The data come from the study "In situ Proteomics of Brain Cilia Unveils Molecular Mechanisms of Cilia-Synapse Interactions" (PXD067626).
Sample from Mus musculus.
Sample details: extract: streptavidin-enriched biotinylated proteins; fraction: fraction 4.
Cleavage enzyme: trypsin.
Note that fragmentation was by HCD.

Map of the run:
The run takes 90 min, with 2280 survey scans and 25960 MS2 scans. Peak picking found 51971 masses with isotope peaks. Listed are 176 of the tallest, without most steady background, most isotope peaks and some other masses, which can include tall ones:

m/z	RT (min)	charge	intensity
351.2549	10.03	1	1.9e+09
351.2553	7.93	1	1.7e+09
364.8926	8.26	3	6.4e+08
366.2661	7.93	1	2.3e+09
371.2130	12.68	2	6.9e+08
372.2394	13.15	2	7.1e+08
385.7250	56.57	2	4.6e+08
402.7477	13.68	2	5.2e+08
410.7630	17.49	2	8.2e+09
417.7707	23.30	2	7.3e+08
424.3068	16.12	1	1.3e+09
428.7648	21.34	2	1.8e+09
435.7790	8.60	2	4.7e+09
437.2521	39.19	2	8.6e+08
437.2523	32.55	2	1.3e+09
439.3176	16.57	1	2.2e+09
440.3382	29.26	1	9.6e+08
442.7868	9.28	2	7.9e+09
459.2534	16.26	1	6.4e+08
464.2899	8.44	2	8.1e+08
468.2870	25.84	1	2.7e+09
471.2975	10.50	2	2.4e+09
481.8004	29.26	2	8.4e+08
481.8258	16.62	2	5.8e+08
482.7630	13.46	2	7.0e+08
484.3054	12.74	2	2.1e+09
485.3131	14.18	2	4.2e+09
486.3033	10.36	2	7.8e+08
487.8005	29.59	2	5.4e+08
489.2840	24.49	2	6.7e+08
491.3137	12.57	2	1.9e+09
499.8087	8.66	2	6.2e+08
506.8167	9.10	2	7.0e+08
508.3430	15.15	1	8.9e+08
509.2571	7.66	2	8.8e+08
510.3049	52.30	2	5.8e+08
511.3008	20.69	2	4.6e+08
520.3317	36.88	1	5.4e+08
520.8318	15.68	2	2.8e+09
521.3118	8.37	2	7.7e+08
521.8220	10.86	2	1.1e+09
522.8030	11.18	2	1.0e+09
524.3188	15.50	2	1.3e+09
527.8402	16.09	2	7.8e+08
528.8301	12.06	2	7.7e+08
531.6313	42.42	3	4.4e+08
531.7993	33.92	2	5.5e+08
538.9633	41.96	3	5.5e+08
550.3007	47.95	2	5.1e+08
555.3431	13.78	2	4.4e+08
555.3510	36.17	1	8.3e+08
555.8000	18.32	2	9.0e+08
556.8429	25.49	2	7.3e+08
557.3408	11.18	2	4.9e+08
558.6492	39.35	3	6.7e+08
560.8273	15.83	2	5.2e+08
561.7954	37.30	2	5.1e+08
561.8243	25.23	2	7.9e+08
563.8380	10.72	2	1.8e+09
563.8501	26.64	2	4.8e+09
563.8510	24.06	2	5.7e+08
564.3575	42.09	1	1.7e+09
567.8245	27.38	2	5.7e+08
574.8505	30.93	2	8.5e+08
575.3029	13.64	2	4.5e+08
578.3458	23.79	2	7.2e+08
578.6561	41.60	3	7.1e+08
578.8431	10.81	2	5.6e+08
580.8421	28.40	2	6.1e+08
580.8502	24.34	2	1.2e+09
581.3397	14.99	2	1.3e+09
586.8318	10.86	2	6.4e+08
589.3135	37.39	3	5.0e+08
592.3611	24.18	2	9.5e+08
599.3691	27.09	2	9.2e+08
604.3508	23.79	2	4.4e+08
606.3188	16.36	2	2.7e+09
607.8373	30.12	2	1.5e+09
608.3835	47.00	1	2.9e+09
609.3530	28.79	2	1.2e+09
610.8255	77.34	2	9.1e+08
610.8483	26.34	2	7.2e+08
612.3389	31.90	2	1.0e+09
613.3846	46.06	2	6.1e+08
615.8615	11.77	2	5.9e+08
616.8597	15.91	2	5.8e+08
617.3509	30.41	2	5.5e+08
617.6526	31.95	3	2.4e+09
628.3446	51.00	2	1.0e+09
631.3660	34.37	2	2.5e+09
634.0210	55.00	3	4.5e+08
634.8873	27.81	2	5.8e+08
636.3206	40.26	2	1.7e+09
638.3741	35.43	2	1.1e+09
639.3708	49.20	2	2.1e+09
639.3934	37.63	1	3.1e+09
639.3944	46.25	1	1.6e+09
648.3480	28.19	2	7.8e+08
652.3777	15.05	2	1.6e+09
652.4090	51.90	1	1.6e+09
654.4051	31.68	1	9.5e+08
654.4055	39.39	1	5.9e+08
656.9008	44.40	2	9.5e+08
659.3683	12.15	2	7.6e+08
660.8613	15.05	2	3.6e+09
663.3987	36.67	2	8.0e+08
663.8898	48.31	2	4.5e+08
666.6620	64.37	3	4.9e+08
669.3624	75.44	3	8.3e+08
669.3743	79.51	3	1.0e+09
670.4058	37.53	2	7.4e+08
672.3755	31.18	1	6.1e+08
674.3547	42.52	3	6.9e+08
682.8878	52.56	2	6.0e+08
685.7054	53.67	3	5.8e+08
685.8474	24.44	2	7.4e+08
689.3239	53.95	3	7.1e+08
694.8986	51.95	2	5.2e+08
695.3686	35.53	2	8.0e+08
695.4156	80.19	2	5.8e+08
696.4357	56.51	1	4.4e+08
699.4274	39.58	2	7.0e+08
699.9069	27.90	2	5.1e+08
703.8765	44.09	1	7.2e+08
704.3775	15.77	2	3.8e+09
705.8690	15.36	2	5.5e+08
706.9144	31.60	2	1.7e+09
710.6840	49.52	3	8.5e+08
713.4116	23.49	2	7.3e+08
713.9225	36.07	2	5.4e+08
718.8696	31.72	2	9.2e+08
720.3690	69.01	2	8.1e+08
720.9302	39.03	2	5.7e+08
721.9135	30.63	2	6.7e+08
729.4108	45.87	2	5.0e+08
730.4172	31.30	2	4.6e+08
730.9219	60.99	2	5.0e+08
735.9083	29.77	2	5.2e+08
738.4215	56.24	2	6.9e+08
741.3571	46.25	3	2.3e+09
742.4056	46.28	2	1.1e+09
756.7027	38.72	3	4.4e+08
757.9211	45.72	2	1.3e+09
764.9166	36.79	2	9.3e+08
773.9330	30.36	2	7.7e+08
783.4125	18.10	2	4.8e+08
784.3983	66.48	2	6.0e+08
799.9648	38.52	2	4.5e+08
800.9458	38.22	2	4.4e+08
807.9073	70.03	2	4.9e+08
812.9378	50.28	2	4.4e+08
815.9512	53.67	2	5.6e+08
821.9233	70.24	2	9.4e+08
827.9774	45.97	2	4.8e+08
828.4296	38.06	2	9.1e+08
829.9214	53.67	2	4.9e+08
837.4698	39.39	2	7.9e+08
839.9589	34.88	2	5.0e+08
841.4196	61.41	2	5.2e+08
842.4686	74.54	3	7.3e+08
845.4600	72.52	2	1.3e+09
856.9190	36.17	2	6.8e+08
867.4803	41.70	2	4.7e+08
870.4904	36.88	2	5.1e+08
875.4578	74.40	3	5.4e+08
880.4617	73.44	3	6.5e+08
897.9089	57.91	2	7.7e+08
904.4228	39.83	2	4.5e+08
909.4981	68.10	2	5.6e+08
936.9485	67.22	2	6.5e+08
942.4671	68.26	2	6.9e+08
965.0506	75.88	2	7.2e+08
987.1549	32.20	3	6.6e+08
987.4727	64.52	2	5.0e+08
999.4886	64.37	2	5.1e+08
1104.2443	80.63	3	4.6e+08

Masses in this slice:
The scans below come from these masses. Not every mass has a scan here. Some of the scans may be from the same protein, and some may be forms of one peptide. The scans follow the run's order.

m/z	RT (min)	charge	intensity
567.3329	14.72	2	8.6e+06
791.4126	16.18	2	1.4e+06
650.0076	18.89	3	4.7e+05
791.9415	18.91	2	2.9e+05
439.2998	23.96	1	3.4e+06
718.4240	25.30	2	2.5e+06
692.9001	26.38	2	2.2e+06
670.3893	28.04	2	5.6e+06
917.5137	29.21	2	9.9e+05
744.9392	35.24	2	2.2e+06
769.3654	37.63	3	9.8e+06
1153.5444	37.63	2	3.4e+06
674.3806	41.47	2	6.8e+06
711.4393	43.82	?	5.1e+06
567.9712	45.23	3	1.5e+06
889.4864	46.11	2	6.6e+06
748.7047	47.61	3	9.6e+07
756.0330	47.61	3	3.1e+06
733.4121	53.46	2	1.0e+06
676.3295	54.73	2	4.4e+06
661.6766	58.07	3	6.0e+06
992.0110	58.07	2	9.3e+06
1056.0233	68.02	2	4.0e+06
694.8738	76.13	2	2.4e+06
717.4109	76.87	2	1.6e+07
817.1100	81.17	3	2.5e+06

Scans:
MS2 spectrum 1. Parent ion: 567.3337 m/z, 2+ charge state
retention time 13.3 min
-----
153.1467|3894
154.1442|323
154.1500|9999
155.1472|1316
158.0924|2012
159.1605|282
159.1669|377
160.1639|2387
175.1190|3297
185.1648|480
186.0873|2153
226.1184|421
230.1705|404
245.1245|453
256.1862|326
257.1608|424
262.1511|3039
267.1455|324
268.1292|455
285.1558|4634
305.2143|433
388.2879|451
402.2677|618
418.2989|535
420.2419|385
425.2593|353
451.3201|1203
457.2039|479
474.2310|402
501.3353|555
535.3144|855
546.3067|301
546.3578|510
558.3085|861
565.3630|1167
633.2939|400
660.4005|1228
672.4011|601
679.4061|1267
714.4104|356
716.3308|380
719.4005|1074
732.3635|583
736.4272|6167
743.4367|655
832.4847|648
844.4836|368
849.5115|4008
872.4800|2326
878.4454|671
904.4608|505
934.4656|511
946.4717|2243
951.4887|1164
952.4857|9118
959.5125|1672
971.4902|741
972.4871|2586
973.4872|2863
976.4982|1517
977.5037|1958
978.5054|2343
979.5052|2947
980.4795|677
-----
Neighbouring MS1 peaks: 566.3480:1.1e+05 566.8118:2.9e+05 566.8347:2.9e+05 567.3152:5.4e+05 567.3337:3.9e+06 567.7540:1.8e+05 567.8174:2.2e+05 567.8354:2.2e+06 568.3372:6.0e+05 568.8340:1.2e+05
Candidate: NAVIGNNK[TMTpro] (confidence 99%)
From: Armadillo repeat-containing protein 8 (Armc8, Q9DBR3)
Marked peaks:
736.4272 → y4
285.1558 → b3
849.5115 → y5
186.0873 → b2
158.0924 → a2
679.4061 → y3
451.3201 → y1
565.3630 → y2
719.4005 → y4-NH3
832.4847 → y5-NH3
268.1292 → b3-NH3
305.2143 → whole tag
257.1608 → a3
425.2593 → y5²⁺
267.1455 → b3-H2O

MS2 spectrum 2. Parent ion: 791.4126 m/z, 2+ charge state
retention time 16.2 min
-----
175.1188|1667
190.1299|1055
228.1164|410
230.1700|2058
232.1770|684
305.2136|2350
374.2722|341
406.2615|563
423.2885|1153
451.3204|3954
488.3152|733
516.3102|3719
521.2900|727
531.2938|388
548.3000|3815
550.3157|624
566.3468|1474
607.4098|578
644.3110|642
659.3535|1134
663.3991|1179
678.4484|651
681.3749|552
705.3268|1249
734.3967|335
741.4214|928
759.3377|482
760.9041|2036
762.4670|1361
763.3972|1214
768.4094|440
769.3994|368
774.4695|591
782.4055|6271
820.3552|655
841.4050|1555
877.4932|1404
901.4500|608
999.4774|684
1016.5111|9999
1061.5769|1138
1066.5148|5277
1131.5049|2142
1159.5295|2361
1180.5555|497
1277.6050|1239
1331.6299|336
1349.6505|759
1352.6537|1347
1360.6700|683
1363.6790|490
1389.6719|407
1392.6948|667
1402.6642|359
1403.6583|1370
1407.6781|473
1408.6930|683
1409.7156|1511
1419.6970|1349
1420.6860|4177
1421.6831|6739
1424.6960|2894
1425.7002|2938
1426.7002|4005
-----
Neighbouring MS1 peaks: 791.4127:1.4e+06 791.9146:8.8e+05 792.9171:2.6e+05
Candidate: [TMTpro]-PNPQC[Carbamidomethyl]DDK[TMTpro] (confidence 99%)
From: Ubiquitin-like modifier-activating enzyme 5 (Uba5, Q8VE47)
Marked peaks:
782.4055 → precursor-H2O²⁺
1066.5148 → y6
451.3204 → y1
516.3102 → b2
305.2136 → whole tag
1131.5049 → b7
841.4050 → y4
566.3468 → y2
741.4214 → b4
488.3152 → a2
901.4500 → b5
681.3749 → y3
1180.5555 → y7
374.2722 → a1

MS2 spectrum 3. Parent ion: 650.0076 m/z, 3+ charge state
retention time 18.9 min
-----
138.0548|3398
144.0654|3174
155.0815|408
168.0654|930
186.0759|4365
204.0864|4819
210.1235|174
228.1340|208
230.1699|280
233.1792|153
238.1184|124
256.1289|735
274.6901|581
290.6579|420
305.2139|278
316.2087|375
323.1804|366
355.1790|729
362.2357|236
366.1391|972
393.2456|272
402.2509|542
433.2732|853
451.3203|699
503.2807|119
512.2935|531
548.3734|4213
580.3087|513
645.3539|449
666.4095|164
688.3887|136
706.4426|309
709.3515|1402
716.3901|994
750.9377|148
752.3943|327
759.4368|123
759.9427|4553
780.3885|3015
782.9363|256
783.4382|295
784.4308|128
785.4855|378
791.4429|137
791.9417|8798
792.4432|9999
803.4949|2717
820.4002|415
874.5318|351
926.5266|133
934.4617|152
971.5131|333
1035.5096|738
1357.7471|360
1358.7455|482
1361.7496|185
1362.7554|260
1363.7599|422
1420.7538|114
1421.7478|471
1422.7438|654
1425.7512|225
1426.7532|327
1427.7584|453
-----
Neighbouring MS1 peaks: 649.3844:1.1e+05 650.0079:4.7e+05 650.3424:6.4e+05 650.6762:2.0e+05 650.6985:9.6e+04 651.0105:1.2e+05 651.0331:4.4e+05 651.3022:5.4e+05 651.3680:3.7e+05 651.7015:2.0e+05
Candidate: [TMTpro]-GAM[Oxidation]EAPGT[Glycan:O-HexNAc1Hex1]PK[TMTpro] (confidence 90%)
From: Proline-rich transmembrane protein 3 (Prrt3, Q6PE13)
Marked peaks:
792.4432 → Y0²⁺ iso1
791.9417 → Y0²⁺
204.0864 → oxonium HexNAc
186.0759 → oxonium HexNAc-H2O
548.3734 → y2
138.0548 → oxonium HexNAc fragment
144.0654 → oxonium HexNAc fragment
780.3885 → b5
803.4949 → y5
709.3515 → b4
716.3901 → b5-CH4SO
366.1391 → oxonium HexHexNAc
168.0654 → oxonium HexNAc-2H2O
433.2732 → b2
1035.5096 → b8
256.1289 → int(PGT)
451.3203 → y1
274.6901 → y2²⁺
402.2509 → y5²⁺
580.3087 → b3
645.3539 → b4-CH4SO
155.0815 → int(PG)
785.4855 → y5-H2O
316.2087 → y3-H2O²⁺
874.5318 → y6
971.5131 → b8-CH4SO
752.3943 → a5
706.4426 → y4
305.2139 → whole tag
393.2456 → y5-H2O²⁺
362.2357 → b1
934.4617 → b7
238.1184 → int(PGT-H2O)

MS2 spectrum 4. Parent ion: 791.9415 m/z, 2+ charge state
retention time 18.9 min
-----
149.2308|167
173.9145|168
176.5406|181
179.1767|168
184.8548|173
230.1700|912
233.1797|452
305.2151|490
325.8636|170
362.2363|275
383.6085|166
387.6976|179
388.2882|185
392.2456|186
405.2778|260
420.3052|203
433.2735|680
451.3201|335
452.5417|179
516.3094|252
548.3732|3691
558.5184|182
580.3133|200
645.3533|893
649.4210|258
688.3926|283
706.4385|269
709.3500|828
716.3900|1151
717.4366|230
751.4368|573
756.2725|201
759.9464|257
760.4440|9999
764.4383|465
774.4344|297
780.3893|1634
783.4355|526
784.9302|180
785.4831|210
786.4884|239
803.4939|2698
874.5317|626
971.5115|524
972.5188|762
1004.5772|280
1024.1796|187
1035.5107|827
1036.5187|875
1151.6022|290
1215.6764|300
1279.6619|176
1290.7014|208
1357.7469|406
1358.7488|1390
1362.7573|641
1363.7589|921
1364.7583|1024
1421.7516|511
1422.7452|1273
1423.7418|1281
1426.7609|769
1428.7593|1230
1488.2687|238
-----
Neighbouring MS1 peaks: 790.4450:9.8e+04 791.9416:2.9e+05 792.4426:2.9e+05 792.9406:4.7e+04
Candidate: [TMTpro]-GAM[Oxidation]EAPGTPK[TMTpro] (confidence 99%)
From: Proline-rich transmembrane protein 3 (Prrt3, Q6PE13)
Marked peaks:
548.3732 → y2
803.4939 → y5
780.3893 → b5
716.3900 → b5-CH4SO
645.3533 → b4-CH4SO
1036.5187 → b8 iso1
709.3500 → b4
1035.5107 → b8
433.2735 → b2
874.5317 → y6
783.4355 → precursor-NH3²⁺
971.5115 → b8-CH4SO
305.2151 → whole tag
451.3201 → y1
362.2363 → b1
706.4385 → y4
405.2778 → a2
649.4210 → y3
759.9464 → precursor-CH4SO²⁺
516.3094 → b3-CH4SO
785.4831 → y5-H2O
580.3133 → b3

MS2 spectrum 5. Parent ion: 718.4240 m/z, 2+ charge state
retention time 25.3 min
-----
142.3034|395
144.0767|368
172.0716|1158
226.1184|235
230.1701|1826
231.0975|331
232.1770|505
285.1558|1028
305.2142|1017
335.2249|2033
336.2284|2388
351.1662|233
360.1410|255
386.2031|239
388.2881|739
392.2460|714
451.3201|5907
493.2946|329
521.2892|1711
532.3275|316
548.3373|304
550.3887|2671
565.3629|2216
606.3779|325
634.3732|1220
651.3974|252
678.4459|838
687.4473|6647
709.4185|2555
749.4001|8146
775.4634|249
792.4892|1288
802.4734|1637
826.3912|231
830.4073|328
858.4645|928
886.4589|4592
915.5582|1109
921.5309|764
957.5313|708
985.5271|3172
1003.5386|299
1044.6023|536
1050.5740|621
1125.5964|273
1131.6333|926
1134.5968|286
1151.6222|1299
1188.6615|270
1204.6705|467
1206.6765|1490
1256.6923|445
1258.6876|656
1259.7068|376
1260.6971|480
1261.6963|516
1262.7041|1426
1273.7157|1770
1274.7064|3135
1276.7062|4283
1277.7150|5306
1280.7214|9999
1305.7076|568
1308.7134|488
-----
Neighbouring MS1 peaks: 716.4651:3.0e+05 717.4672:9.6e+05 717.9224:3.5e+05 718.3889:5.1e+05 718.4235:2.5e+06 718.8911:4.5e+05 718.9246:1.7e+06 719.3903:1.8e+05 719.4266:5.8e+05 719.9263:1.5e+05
Candidate: [TMTpro]-SEIDHVK[TMTpro] (confidence 99%)
From: Keratin, type II cytoskeletal 6B (KRT6B, P04259, Homo sapiens) (or a close relative), a common contaminant
Marked peaks:
749.4001 → b4
687.4473 → y3
451.3201 → y1
886.4589 → b5
985.5271 → b6
550.3887 → y2
709.4185 → precursor-H2O²⁺
521.2892 → b2
802.4734 → y4
634.3732 → b3
915.5582 → y5
305.2142 → whole tag
858.4645 → a5
392.2460 → b1
957.5313 → a6
1044.6023 → y6
493.2946 → a2
606.3779 → a3

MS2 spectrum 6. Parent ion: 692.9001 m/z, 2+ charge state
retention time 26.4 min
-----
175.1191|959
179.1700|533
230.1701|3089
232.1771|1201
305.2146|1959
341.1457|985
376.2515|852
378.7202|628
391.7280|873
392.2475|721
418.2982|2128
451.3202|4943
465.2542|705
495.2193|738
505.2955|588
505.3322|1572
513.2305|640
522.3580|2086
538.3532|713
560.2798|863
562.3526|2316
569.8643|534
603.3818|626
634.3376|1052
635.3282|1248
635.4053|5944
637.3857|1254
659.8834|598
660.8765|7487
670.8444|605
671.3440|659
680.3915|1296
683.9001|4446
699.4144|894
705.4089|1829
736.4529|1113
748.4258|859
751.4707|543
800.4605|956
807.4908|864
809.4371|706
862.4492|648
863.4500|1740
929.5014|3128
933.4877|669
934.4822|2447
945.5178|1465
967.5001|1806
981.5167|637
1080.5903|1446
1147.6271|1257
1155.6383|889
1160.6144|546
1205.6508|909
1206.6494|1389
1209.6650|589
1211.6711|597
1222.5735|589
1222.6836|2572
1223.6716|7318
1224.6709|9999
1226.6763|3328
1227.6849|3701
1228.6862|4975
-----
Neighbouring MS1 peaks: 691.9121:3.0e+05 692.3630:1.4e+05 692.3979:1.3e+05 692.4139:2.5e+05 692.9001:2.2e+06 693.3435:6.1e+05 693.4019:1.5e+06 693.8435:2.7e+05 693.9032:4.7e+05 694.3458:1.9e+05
Candidate: [TMTpro]-LSAEGGDK[TMTpro] (confidence 98%)
From: Zinc finger SWIM domain-containing protein 8 (Zswim8, Q3UHH1)
Marked peaks:
451.3202 → y1
683.9001 → precursor-H2O²⁺
934.4822 → b7
418.2982 → b1
305.2146 → whole tag
705.4089 → b4
967.5001 → y7
863.4500 → y6-NH3
505.3322 → b2
680.3915 → y4
809.4371 → y5
862.4492 → y6-H2O

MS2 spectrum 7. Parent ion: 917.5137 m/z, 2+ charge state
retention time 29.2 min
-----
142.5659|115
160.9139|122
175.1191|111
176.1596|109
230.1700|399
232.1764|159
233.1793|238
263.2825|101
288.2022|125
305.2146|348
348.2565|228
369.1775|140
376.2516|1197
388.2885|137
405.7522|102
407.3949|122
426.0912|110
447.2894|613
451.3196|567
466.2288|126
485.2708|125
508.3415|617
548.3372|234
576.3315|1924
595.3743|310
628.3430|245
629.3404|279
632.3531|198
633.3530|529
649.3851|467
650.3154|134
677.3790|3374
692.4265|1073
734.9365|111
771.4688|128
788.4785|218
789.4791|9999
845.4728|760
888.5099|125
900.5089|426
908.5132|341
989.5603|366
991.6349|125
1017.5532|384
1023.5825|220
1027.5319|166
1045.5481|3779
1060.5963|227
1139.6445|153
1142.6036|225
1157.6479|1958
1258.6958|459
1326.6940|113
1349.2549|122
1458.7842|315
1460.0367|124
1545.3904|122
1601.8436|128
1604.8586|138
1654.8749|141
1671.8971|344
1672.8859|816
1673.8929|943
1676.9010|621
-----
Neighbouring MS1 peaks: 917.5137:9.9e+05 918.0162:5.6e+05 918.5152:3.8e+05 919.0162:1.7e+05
Candidate: [TMTpro]-AAETPAAEPPSGK[TMTpro] (confidence 99%)
From: APC membrane recruitment protein 2 (Amer2, Q8CCJ4)
Marked peaks:
789.4791 → y5
1045.5481 → b8
677.3790 → b4
1157.6479 → y9
576.3315 → b3
376.2516 → b1
692.4265 → y4
845.4728 → b6
508.3415 → y2
447.2894 → b2
451.3196 → y1
649.3851 → a4
1258.6958 → y10
900.5089 → y6-H2O
1017.5532 → a8
989.5603 → y7
305.2146 → whole tag
908.5132 → precursor-H2O²⁺
1458.7842 → y12
595.3743 → y3
548.3372 → a3
348.2565 → a1
1060.5963 → y8
1142.6036 → b9
1027.5319 → b8-H2O
1139.6445 → y9-H2O
369.1775 → int(PAAE)
771.4688 → y5-H2O
466.2288 → int(PAAEP)
1326.6940 → b11

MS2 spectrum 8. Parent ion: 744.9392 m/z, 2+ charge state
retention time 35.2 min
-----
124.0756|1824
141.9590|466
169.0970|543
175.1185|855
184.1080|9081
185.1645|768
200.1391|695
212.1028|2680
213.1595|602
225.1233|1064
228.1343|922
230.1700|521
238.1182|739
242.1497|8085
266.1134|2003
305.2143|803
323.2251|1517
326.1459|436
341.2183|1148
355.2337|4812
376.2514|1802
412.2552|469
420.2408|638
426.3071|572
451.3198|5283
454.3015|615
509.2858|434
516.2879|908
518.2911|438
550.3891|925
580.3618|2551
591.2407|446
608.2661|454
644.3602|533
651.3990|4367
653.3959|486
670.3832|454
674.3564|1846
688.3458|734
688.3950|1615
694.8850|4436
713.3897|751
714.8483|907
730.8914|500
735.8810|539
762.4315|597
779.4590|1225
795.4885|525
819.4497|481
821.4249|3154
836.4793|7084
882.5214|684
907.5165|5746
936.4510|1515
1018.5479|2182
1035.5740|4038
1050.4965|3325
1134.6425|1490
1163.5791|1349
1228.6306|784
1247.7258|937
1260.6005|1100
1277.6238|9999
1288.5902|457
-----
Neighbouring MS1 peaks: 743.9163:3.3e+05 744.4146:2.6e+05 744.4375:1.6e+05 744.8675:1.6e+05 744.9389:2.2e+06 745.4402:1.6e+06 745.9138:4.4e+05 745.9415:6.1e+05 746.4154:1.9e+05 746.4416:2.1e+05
Candidate: LQLVQAGQAEK[TMTpro] (confidence 99%)
From: Phenylalanine--tRNA ligase alpha subunit (Farsa, Q8C0C7)
Marked peaks:
242.1497 → b2
836.4793 → y5
907.5165 → y6
451.3198 → y1
355.2337 → b3
651.3990 → y3
1035.5740 → y7
580.3618 → y2
1018.5479 → y7-NH3
688.3950 → y10²⁺
1134.6425 → y8
779.4590 → y4
341.2183 → int(QLV)
225.1233 → b2-NH3
1247.7258 → y9
228.1343 → int(VQ)
305.2143 → whole tag
185.1645 → int(LV-CO)
200.1391 → int(VQ-CO)
454.3015 → b4
213.1595 → int(LV)
762.4315 → y4-NH3
426.3071 → a4
653.3959 → b6
819.4497 → y5-NH3
412.2552 → int(LVQA)
518.2911 → y7²⁺
509.2858 → y7-H2O²⁺

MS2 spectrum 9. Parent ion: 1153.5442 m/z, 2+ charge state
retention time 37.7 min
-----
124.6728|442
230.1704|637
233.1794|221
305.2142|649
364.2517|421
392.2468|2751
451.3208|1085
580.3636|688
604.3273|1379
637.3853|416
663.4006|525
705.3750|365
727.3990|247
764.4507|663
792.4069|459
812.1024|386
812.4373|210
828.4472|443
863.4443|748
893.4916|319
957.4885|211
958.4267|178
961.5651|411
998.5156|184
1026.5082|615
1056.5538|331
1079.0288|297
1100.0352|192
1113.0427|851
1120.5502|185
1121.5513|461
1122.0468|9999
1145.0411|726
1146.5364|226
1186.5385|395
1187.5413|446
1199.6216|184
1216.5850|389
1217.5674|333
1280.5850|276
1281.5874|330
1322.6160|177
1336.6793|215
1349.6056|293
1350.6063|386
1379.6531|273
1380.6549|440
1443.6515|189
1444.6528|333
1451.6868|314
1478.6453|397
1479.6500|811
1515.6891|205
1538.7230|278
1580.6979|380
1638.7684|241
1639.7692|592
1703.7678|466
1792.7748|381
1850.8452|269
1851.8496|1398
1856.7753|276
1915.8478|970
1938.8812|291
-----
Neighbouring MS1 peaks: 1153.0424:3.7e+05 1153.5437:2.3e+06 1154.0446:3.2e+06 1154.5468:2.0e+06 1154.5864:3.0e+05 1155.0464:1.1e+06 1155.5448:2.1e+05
Candidate: [TMTpro]-SPDTSAYC[Carbamidomethyl]YETM[Oxidation]EK[TMTpro] (confidence 99%)
From: Microtubule-associated protein 1B (Map1b, P14873)
Marked peaks:
392.2468 → b1
604.3273 → b3
451.3208 → y1
863.4443 → b6
1145.0411 → precursor-NH3²⁺
580.3636 → y2
764.4507 → y4-CH4SO
305.2142 → whole tag
1026.5082 → b7
663.4006 → y3-CH4SO
1121.5513 → precursor-CH4SO²⁺
792.4069 → b5
1187.5413 → b8 iso1
828.4472 → y4
1380.6549 → y8-CH4SO iso1
364.2517 → a1
1478.6453 → b10
1186.5385 → b8
1216.5850 → y7-CH4SO
1350.6063 → b9 iso1
705.3750 → b4
1056.5538 → y6-CH4SO
1281.5874 → y7 iso1
893.4916 → y5-CH4SO
1349.6056 → b9
1280.5850 → y7
1379.6531 → y8-CH4SO
1850.8452 → y13-CH4SO
727.3990 → y3
1638.7684 → y11-CH4SO
957.4885 → y5
1443.6515 → y8
1120.5502 → y6
998.5156 → a7

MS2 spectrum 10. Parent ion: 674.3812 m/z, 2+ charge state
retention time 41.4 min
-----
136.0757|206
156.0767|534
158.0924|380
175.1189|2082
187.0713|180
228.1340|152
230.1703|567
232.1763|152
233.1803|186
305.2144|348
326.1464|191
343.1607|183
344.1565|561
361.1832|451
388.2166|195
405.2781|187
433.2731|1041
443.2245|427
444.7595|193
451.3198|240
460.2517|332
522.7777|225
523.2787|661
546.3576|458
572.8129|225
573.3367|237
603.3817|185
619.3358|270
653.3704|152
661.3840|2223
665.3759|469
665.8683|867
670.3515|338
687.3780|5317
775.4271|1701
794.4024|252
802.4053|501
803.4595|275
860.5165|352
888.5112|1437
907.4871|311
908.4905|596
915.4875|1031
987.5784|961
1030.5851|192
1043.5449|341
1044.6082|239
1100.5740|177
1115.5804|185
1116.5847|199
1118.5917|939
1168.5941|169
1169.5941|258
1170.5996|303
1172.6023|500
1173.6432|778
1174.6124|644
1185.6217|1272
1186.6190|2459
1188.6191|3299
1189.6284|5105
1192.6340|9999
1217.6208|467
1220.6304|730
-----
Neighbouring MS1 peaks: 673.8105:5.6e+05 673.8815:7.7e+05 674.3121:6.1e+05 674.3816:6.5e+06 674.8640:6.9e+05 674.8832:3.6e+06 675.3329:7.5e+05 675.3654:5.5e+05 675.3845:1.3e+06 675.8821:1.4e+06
Candidate: [TMTpro]-QLDNIVGER (confidence 99%)
From: Keratin, type II cytoskeletal 6B (KRT6B, P04259, Homo sapiens) (or a close relative), a common contaminant
Marked peaks:
687.3780 → y6
661.3840 → b3
175.1189 → y1
775.4271 → b4
888.5112 → b5
433.2731 → b1
915.4875 → y8
987.5784 → b6
665.8683 → precursor-NH3²⁺
1173.6432 → b8
344.1565 → y3-NH3
802.4053 → y7
665.3759 → precursor-H2O²⁺
546.3576 → b2
361.1832 → y3
443.2245 → y4-NH3
158.0924 → y1-NH3
860.5165 → a5
305.2144 → whole tag
670.3515 → y6-NH3
460.2517 → y4
1044.6082 → b7
573.3367 → y5
405.2781 → a1
343.1607 → int(LDN)

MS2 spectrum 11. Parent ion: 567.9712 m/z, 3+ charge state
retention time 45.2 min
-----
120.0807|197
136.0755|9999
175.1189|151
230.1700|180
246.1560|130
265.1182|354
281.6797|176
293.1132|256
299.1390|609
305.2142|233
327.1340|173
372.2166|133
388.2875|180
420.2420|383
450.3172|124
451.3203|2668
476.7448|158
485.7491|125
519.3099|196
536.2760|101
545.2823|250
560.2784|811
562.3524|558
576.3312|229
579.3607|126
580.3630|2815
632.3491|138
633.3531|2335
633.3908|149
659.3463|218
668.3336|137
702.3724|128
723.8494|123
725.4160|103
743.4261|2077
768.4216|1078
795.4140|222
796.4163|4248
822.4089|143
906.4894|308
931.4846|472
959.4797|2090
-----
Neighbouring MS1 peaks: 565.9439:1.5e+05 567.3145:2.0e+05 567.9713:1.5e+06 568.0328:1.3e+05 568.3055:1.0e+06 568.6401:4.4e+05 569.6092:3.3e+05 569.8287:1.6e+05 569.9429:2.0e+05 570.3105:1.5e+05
Candidate: [TMTpro]-DVGGYYYEK[TMTpro] (confidence 99%)
From: Microtubule-associated protein 1B (Map1b, P14873)
Marked peaks:
136.0755 → immonium Y
796.4163 → b5
580.3630 → y2
451.3203 → y1
633.3531 → b4
959.4797 → b6
743.4261 → y3
768.4216 → a5
299.1390 → int(YY-CO)
562.3524 → y2-H2O
931.4846 → a6
420.2420 → b1
265.1182 → int(YE-CO)
906.4894 → y4
293.1132 → int(YE)
305.2142 → whole tag
576.3312 → b3
519.3099 → b2
281.6797 → y2-H2O²⁺
327.1340 → int(YY)
372.2166 → y3²⁺
725.4160 → y3-H2O

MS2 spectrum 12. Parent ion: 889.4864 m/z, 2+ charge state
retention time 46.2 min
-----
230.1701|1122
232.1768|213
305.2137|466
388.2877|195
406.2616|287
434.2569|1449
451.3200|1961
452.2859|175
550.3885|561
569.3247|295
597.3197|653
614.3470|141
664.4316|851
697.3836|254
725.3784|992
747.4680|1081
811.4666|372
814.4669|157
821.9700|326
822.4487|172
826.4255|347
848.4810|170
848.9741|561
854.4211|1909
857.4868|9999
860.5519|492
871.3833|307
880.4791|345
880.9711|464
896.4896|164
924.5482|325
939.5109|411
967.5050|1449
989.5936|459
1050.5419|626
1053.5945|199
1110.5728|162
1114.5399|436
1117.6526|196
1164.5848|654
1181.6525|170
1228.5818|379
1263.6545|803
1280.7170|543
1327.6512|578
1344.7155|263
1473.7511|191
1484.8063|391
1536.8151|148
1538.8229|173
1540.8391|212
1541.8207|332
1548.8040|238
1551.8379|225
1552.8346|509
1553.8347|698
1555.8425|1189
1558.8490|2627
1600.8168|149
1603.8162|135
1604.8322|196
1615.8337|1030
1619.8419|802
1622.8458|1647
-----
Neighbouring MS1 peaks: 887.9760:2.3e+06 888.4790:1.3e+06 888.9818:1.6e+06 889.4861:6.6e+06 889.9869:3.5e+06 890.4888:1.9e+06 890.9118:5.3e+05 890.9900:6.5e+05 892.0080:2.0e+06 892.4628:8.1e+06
Candidate: [TMTpro]-EYQELM[Oxidation]NVK[TMTpro] (confidence 99%)
From: Keratin, type II cytoskeletal 6B (KRT6B, P04259, Homo sapiens) (or a close relative), a common contaminant
Marked peaks:
857.4868 → precursor-CH4SO²⁺
451.3200 → y1
854.4211 → b4
434.2569 → b1
967.5050 → b5
747.4680 → y4-CH4SO
725.3784 → b3
664.4316 → y3
1263.6545 → b8-CH4SO
1164.5848 → b7-CH4SO
597.3197 → b2
1050.5419 → b6-CH4SO
1327.6512 → b8
550.3885 → y2
1280.7170 → y8-CH4SO
860.5519 → y5-CH4SO
305.2137 → whole tag
880.9711 → precursor-NH3²⁺
989.5936 → y6-CH4SO
1114.5399 → b6
939.5109 → a5
1228.5818 → b7
811.4666 → y4
826.4255 → a4
880.4791 → precursor-H2O²⁺
924.5482 → y5
569.3247 → a2
406.2616 → a1
1344.7155 → y8
697.3836 → a3
1053.5945 → y6
1117.6526 → y7-CH4SO
1181.6525 → y7

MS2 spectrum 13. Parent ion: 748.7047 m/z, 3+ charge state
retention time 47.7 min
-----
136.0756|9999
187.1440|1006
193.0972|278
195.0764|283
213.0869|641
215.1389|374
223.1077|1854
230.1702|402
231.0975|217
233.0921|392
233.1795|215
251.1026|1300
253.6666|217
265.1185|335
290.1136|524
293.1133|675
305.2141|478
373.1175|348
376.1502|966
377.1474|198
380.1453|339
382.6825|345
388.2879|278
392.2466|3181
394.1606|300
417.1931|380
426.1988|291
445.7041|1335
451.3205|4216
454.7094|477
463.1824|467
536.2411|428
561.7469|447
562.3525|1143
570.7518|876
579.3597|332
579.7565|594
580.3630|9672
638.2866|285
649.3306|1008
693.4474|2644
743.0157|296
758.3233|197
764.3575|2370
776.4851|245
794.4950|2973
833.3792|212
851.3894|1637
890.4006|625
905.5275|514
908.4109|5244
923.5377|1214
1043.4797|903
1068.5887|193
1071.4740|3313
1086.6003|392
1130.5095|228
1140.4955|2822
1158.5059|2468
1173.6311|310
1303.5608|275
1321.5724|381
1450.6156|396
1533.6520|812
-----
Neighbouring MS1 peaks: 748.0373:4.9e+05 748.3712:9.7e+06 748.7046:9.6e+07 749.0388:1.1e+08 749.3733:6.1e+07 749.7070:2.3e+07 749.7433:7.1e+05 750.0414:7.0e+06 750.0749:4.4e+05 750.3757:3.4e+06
Candidate: [TMTpro]-SPC[Carbamidomethyl]DSGYSYETIEK[TMTpro] (confidence 99%)
From: Microtubule-associated protein 1B (Map1b, P14873)
Marked peaks:
136.0756 → immonium Y
580.3630 → y2
908.4109 → b6
451.3205 → y1
1071.4740 → b7
392.2466 → b1
794.4950 → y4
1140.4955 → b8-H2O
693.4474 → y3
1158.5059 → b8
764.3575 → b4
223.1077 → int(YS-CO)
851.3894 → b5
251.1026 → int(YS)
923.5377 → y5
562.3525 → y2-H2O
649.3306 → b3
187.1440 → int(TI-CO)
376.1502 → int(YET-H2O)
1043.4797 → a7
1533.6520 → b11-H2O
293.1133 → int(YE)
213.0869 → int(ET-H2O)
890.4006 → b6-H2O
905.5275 → y5-H2O
305.2141 → whole tag
1450.6156 → b10
1086.6003 → y6
233.0921 → int(YS-H2O)
1321.5724 → b9
215.1389 → int(TI)
373.1175 → int(PC[Carbamidomethyl]D)
380.1453 → int(SYE)
265.1185 → int(YE-CO)
1173.6311 → y7
394.1606 → int(YET)
1303.5608 → b9-H2O
776.4851 → y4-H2O
1130.5095 → a8
231.0975 → int(ET)
833.3792 → b5-H2O
1068.5887 → y6-H2O

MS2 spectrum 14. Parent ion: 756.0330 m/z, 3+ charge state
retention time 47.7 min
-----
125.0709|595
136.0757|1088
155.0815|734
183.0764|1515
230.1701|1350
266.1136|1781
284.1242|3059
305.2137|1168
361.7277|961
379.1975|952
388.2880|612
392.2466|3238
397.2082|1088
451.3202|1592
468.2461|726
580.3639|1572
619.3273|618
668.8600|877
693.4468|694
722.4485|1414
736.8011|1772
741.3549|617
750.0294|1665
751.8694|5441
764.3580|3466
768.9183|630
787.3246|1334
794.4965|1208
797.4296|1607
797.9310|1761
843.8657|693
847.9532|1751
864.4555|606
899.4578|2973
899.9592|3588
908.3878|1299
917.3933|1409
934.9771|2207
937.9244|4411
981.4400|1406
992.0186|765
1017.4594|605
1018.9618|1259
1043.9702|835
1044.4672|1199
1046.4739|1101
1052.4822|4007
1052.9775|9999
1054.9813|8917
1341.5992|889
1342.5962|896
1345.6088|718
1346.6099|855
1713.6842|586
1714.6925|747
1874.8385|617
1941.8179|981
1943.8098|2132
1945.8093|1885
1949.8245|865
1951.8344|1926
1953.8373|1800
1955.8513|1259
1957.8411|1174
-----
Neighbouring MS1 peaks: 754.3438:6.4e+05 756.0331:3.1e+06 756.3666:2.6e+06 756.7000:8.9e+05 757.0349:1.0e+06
Candidate: unidentified

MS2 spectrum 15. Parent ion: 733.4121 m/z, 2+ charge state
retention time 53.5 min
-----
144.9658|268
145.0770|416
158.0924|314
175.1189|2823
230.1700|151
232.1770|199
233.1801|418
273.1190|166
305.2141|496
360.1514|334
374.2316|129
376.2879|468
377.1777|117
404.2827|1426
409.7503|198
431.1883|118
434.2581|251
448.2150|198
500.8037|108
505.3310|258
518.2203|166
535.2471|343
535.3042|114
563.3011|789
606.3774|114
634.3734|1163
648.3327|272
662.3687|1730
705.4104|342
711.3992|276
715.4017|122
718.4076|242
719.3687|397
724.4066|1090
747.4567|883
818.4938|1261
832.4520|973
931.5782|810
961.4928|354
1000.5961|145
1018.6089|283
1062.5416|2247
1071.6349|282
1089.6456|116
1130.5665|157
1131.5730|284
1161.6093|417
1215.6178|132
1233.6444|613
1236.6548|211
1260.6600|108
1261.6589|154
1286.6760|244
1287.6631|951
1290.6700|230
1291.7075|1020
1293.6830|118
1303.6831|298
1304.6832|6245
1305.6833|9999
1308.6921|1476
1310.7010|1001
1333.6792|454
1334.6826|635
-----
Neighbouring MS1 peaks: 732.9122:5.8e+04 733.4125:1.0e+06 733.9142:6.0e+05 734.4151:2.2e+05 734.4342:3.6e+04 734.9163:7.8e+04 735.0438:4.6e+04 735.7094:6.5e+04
Candidate: [TMTpro]-VTELALSASDR (confidence 99%)
From: DNA-dependent protein kinase catalytic subunit (Prkdc, P97313)
Marked peaks:
175.1189 → y1
1062.5416 → y10
404.2827 → b1
818.4938 → b5
634.3734 → b3
724.4066 → precursor-H2O²⁺
1291.7075 → b10
832.4520 → y8
747.4567 → b4
931.5782 → b6
305.2141 → whole tag
376.2879 → a1
719.3687 → y7
961.4928 → y9
535.2471 → y5
360.1514 → y3-NH3
158.0924 → y1-NH3
1018.6089 → b7
1071.6349 → b8-H2O
648.3327 → y6
505.3310 → b2
448.2150 → y4
518.2203 → y5-NH3
273.1190 → y2-NH3
1000.5961 → b7-H2O
431.1883 → y4-NH3
377.1777 → y3
1089.6456 → b8
606.3774 → a3

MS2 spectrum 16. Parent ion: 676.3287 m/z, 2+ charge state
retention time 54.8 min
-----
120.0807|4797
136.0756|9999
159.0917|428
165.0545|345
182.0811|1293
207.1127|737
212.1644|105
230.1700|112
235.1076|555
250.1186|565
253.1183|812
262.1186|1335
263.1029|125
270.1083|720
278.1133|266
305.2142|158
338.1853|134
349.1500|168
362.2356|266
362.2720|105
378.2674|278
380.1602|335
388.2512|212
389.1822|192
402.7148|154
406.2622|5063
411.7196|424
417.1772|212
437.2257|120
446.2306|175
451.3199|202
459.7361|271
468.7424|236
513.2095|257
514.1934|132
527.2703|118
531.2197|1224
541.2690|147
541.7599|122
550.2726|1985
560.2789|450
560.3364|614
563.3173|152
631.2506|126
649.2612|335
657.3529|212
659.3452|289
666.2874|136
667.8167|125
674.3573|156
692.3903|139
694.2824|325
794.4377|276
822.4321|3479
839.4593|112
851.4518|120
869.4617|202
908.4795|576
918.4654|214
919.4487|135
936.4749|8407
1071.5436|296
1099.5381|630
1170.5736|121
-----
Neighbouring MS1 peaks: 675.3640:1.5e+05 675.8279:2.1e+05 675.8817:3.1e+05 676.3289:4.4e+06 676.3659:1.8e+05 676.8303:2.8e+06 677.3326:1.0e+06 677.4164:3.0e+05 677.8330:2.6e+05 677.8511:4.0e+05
Candidate: [TMTpro]-TPGDFNYAY (confidence 99%)
From: Microtubule-associated protein 1B (Map1b, P14873)
Marked peaks:
136.0756 → immonium Y
936.4749 → b6
406.2622 → b1
120.0807 → immonium F
822.4321 → b5
262.1186 → int(FN)
182.0811 → y1
531.2197 → int(PGDFN)
253.1183 → y2
270.1083 → int(PGD)
1099.5381 → b7
560.3364 → b3
908.4795 → a6
250.1186 → int(NY-CO)
235.1076 → y2-H2O
694.2824 → int(PGDFNY)
1071.5436 → a7
378.2674 → a1
794.4377 → a5
278.1133 → int(NY)
918.4654 → b6-H2O
657.3529 → b4-H2O
417.1772 → int(PGDF)
349.1500 → int(NYA)
305.2142 → whole tag
919.4487 → b6-NH3
263.1029 → int(DF)
667.8167 → precursor-NH3²⁺
1170.5736 → b8

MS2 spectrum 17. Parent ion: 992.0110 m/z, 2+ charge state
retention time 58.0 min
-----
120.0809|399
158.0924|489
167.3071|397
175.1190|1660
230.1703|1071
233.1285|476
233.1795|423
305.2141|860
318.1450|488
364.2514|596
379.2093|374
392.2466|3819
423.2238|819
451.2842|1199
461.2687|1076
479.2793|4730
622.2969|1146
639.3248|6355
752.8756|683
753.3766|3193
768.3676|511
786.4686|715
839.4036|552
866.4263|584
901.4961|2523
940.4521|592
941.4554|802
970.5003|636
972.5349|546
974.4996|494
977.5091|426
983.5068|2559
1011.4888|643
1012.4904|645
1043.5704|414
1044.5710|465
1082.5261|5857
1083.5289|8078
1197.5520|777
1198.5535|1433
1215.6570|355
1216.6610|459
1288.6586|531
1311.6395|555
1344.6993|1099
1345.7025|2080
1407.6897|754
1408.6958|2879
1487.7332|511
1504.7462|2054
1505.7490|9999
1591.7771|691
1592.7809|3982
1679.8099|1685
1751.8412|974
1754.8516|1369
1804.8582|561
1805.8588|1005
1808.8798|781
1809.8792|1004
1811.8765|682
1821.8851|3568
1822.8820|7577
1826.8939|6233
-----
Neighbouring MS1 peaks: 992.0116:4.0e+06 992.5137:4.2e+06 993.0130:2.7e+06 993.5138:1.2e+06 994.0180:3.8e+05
Candidate: [TMTpro]-SSPPIDAATAEPYGFR (confidence 99%)
From: Microtubule-associated protein 1B (Map1b, P14873)
Marked peaks:
639.3248 → y5
1082.5261 → y10
479.2793 → b2
392.2466 → b1
983.5068 → precursor-NH3²⁺
901.4961 → b6
1504.7462 → y14
175.1190 → y1
451.2842 → a2
622.2969 → y5-NH3
1344.6993 → b11
461.2687 → b2-H2O
305.2141 → whole tag
423.2238 → int(PPID)
1197.5520 → y11
1407.6897 → y13
786.4686 → b5
1591.7771 → y15
752.8756 → y14²⁺
1012.4904 → y9 iso1
1011.4888 → y9
364.2514 → a1
940.4521 → y8
839.4036 → y7
972.5349 → b7
768.3676 → y6
158.0924 → y1-NH3
318.1450 → int(PYG)
1044.5710 → b8 iso1
1216.6610 → b10 iso1
1043.5704 → b8
120.0809 → immonium F
379.2093 → y3
1215.6570 → b10

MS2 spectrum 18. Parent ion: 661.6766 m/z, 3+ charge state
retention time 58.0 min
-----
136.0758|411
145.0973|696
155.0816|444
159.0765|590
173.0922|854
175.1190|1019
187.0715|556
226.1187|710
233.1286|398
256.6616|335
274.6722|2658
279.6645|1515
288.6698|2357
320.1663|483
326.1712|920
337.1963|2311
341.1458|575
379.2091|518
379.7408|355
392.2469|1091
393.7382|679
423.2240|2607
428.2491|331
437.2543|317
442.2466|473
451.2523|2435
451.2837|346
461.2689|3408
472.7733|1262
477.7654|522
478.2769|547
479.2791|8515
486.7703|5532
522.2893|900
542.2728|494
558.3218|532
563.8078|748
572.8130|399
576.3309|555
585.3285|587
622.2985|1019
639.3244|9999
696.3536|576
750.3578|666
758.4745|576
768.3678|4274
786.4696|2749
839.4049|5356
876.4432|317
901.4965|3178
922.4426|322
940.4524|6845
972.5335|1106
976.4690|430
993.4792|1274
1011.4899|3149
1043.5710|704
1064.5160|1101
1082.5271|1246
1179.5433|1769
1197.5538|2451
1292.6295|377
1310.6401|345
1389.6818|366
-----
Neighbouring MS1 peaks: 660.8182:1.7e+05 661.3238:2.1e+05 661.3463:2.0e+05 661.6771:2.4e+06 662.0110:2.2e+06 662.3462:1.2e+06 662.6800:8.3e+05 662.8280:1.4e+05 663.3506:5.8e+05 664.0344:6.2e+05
The same neutral mass as scan 17, at another charge and at about the same time. Recurring here: that scan's y3, y5, y6, y7, y8, y9, y10 and y11.
Candidate: [TMTpro]-SSPPIDAATAEPYGFR (confidence 99%)
From: Microtubule-associated protein 1B (Map1b, P14873)
Marked peaks:
639.3244 → y5
479.2791 → b2
940.4524 → y8
839.4049 → y7
768.3678 → y6
461.2689 → b2-H2O
901.4965 → b6
1011.4899 → y9
786.4696 → b5
423.2240 → int(PPID)
1197.5538 → y11
1179.5433 → y11-H2O
993.4792 → y9-H2O
1082.5271 → y10
972.5335 → b7
1064.5160 → y10-H2O
392.2469 → b1
175.1190 → y1
622.2985 → y5-NH3
326.1712 → int(PID)
173.0922 → int(AT)
1043.5710 → b8
145.0973 → int(AT-CO)
750.3578 → y6-H2O
159.0765 → int(DA-CO)
758.4745 → a5
187.0715 → int(DA)
576.3309 → b3
558.3218 → b3-H2O
379.2091 → y3
542.2728 → y4
320.1663 → y5²⁺
155.0816 → int(AT-H2O)
136.0758 → immonium Y
1292.6295 → y12-H2O
1389.6818 → y13-H2O
451.2837 → a2
1310.6401 → y12
922.4426 → y8-H2O

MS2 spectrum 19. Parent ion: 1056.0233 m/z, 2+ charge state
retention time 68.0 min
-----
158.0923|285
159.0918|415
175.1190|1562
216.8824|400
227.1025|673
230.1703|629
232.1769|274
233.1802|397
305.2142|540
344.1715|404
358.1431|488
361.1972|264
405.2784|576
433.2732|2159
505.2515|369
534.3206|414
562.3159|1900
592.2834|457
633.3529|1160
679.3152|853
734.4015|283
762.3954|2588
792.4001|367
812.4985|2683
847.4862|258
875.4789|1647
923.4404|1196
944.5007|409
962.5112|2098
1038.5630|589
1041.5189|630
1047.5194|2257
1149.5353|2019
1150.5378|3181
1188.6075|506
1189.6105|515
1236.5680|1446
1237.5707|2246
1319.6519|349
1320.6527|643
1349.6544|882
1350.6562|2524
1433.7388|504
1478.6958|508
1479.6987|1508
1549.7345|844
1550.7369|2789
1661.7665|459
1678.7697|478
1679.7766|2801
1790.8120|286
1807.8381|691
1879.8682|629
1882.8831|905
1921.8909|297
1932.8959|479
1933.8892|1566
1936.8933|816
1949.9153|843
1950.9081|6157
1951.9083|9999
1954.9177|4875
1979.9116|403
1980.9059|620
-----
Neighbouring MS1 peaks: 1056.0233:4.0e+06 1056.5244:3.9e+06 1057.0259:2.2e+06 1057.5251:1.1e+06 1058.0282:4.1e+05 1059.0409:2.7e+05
Candidate: [TMTpro]-QEAELSPEMISSGSWR (confidence 99%)
From: Phenylalanine--tRNA ligase alpha subunit (Farsa, Q8C0C7)
Marked peaks:
762.3954 → b4
1047.5194 → precursor-NH3²⁺
433.2732 → b1
962.5112 → b6
1149.5353 → y10
562.3159 → b2
875.4789 → b5
175.1190 → y1
1236.5680 → y11
923.4404 → y8
633.3529 → b3
1349.6544 → y12
679.3152 → y6
1549.7345 → y14
405.2784 → a1
305.2142 → whole tag
1189.6105 → b8 iso1
1478.6958 → y13
1188.6075 → b8
358.1431 → int(PEM)
1678.7697 → y15
592.2834 → y5
159.0918 → immonium W
534.3206 → a2
944.5007 → b6-H2O
344.1715 → y2-NH3
505.2515 → y4
792.4001 → y7
1319.6519 → b9
158.0923 → y1-NH3
734.4015 → a4
361.1972 → y2
847.4862 → a5

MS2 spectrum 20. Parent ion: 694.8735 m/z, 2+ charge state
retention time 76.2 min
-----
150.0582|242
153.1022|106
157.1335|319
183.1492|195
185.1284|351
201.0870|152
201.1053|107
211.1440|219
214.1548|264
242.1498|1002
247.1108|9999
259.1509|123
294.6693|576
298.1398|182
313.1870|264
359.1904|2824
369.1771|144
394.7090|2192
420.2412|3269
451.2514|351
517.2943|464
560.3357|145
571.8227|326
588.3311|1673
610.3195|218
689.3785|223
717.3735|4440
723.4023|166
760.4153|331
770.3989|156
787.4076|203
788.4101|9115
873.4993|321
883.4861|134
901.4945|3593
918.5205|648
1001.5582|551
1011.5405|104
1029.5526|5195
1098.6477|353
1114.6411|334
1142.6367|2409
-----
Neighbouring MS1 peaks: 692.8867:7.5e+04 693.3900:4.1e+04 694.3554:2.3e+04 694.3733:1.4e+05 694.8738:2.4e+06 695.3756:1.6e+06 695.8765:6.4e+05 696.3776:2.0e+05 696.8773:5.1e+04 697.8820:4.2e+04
Candidate: [TMTpro]-DPAEALQLPM (confidence 99%)
From: Phenylalanine--tRNA ligase alpha subunit (Farsa, Q8C0C7)
Marked peaks:
247.1108 → y2
788.4101 → b5
1029.5526 → b7
717.3735 → b4
901.4945 → b6
420.2412 → b1
1142.6367 → b8
588.3311 → b3
242.1498 → int(LQ)
1001.5582 → a7
517.2943 → b2
185.1284 → int(AL)
1114.6411 → a8
760.4153 → a5
873.4993 → a6
157.1335 → int(AL-CO)
313.1870 → int(ALQ)
214.1548 → int(LQ-CO)
150.0582 → y1
689.3785 → a4
211.1440 → int(LP)
610.3195 → int(PAEALQ)
183.1492 → int(LP-CO)
298.1398 → int(PAE)
770.3989 → b5-H2O
201.0870 → int(AE)
560.3357 → a3
369.1771 → int(PAEA)
883.4861 → b6-H2O
1011.5405 → b7-H2O

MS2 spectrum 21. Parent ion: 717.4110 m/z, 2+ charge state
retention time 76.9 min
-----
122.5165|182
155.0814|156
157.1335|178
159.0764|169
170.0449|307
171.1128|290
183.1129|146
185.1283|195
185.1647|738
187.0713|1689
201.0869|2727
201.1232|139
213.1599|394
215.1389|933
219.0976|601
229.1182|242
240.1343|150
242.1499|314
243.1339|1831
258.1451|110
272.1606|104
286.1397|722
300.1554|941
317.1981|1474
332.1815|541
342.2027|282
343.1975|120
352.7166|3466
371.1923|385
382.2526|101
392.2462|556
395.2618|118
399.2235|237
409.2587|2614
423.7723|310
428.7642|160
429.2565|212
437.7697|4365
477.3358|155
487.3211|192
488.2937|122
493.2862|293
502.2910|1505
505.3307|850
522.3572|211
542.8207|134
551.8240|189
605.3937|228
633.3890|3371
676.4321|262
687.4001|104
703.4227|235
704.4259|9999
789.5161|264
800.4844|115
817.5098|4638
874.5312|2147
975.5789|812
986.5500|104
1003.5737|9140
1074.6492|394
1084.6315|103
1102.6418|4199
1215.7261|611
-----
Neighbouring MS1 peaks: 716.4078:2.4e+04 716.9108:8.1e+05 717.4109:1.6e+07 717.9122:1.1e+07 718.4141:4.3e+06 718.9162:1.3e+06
Candidate: [TMTpro]-SLQALGEVIEA (confidence 99%)
From: Phenylalanine--tRNA ligase alpha subunit (Farsa, Q8C0C7)
Marked peaks:
704.4259 → b4
1003.5737 → b7
817.5098 → b5
1102.6418 → b8
633.3890 → b3
201.0869 → y2-H2O
874.5312 → b6
243.1339 → int(IE)
187.0713 → int(GE)
300.1554 → int(LGE)
215.1389 → int(IE-CO)
505.3307 → b2
975.5789 → a7
185.1647 → int(VI-CO)
286.1397 → int(GEV)
1215.7261 → b9
219.0976 → y2
392.2462 → b1
332.1815 → y3
1074.6492 → a8
213.1599 → int(VI)
371.1923 → int(ALGE)
242.1499 → int(LQ)
171.1128 → int(LG)
342.2027 → int(EVI)
789.5161 → a5
676.4321 → a4
229.1182 → int(EV)
399.2235 → int(LGEV)
605.3937 → a3
185.1283 → int(AL)
487.3211 → b2-H2O
157.1335 → int(AL-CO)
159.0764 → int(GE-CO)
477.3358 → a2
201.1232 → int(EV-CO)
800.4844 → b5-NH3
986.5500 → b7-NH3
687.4001 → b4-NH3
1084.6315 → b8-H2O

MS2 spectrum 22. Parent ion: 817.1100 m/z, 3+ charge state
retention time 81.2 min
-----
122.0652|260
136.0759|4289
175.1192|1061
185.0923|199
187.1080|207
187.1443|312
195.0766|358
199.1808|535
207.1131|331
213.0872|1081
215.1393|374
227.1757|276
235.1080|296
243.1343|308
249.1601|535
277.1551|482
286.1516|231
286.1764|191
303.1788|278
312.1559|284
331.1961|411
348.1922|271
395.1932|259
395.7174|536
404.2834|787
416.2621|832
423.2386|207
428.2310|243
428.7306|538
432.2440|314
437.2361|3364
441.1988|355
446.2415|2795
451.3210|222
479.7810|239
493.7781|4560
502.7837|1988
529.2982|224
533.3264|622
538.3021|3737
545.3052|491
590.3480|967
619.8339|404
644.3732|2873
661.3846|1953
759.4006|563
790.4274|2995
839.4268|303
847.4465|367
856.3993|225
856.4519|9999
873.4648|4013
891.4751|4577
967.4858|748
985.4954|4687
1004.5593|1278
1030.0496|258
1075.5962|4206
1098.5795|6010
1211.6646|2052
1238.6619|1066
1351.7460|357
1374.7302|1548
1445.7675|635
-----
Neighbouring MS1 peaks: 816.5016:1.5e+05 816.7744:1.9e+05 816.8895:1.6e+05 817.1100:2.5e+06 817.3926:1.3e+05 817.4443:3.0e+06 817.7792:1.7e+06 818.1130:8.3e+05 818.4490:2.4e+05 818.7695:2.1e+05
Candidate: [TMTpro]-VEGAETLAYLIEPDVELQR (confidence 99%)
From: Armadillo repeat-containing protein 8 (Armc8, Q9DBR3)
Marked peaks:
856.4519 → y7
1098.5795 → y9
985.4954 → y8
891.4751 → b6
136.0759 → immonium Y
1075.5962 → b8
873.4648 → b6-H2O
790.4274 → b5
644.3732 → y5
1211.6646 → y10
661.3846 → b4
1374.7302 → y11
1004.5593 → b7
213.0872 → int(PD)
1238.6619 → b9
175.1192 → y1
590.3480 → b3
416.2621 → y3
404.2834 → b1
967.4858 → y8-H2O
1445.7675 → y12
533.3264 → b2
759.4006 → y6
428.7306 → y7²⁺
249.1601 → int(YL-CO)
199.1808 → int(LI-CO)
545.3052 → y4
277.1551 → int(YL)
215.1393 → int(TL)
1351.7460 → b10
441.1988 → int(EPDV)
207.1131 → int(AY-CO)
187.1443 → int(TL-CO)
243.1343 → int(IE)
839.4268 → y7-NH3
235.1080 → int(AY)
312.1559 → int(PDV)
303.1788 → y2
227.1757 → int(LI)
348.1922 → int(LAY)
286.1516 → y2-NH3
185.0923 → int(PD-CO)
286.1764 → int(TLA)

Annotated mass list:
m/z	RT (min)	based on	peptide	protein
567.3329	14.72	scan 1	NAVIGNNK[TMTpro]	Armc8
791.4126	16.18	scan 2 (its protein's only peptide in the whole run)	[TMTpro]-PNPQC[Carbamidomethyl]DDK[TMTpro]	Uba5 (rests on one peptide)
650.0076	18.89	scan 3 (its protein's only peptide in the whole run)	[TMTpro]-GAM[Oxidation]EAPGT[Glycan:O-HexNAc1Hex1]PK[TMTpro]	Prrt3 (rests on one peptide)
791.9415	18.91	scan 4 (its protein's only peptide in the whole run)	[TMTpro]-GAM[Oxidation]EAPGTPK[TMTpro]	Prrt3 (rests on one peptide)
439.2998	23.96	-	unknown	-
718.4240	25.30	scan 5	[TMTpro]-SEIDHVK[TMTpro]	KRT6B of Homo sapiens (or a close relative), a contaminant
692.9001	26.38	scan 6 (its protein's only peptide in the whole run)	[TMTpro]-LSAEGGDK[TMTpro]	Zswim8 (rests on one peptide)
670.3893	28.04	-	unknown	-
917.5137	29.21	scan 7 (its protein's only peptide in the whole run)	[TMTpro]-AAETPAAEPPSGK[TMTpro]	Amer2 (rests on one peptide)
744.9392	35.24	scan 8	LQLVQAGQAEK[TMTpro]	Farsa
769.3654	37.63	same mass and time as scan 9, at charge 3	[TMTpro]-SPDTSAYC[Carbamidomethyl]YETM[Oxidation]EK[TMTpro]	Map1b
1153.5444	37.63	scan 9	[TMTpro]-SPDTSAYC[Carbamidomethyl]YETM[Oxidation]EK[TMTpro]	Map1b
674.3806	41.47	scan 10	[TMTpro]-QLDNIVGER	KRT6B of Homo sapiens (or a close relative), a contaminant
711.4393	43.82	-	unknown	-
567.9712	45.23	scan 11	[TMTpro]-DVGGYYYEK[TMTpro]	Map1b
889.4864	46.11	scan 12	[TMTpro]-EYQELM[Oxidation]NVK[TMTpro]	KRT6B of Homo sapiens (or a close relative), a contaminant
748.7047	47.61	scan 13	[TMTpro]-SPC[Carbamidomethyl]DSGYSYETIEK[TMTpro]	Map1b
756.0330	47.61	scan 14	unknown	-
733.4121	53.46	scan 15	[TMTpro]-VTELALSASDR	Prkdc
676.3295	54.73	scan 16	[TMTpro]-TPGDFNYAY	Map1b
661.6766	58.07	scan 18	[TMTpro]-SSPPIDAATAEPYGFR	Map1b
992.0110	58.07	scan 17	[TMTpro]-SSPPIDAATAEPYGFR	Map1b
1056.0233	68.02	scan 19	[TMTpro]-QEAELSPEMISSGSWR	Farsa
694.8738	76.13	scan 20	[TMTpro]-DPAEALQLPM	Farsa
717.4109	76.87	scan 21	[TMTpro]-SLQALGEVIEA	Farsa
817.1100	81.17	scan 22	[TMTpro]-VEGAETLAYLIEPDVELQR	Armc8

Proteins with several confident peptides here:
- Scans 1 and 22: 2 peptides of Armadillo repeat-containing protein 8 (Armc8, Q9DBR3). These scans cover residues 45-52 and 298-316 of its 673 residues.
- Scans 5, 10 and 12: 3 peptides of Keratin, type II cytoskeletal 6B (KRT6B, P04259, Homo sapiens), a common contaminant. These scans cover residues 224-232, 393-399 and 447-455 of its 564 residues. 2 of the peptides could also come from a close relative.
- Scans 8, 19, 20 and 21: 4 peptides of Phenylalanine--tRNA ligase alpha subunit (Farsa, Q8C0C7). These scans cover residues 43-53, 140-150, 188-203 and 281-290 of its 508 residues.
- Scans 9, 11, 13, 16, 17 and 18: 5 peptides of Microtubule-associated protein 1B (Map1b, P14873). These scans cover residues 1814-1829, 1860-1868, 1896-1904, 1911-1924 and 2030-2043 of its 2464 residues.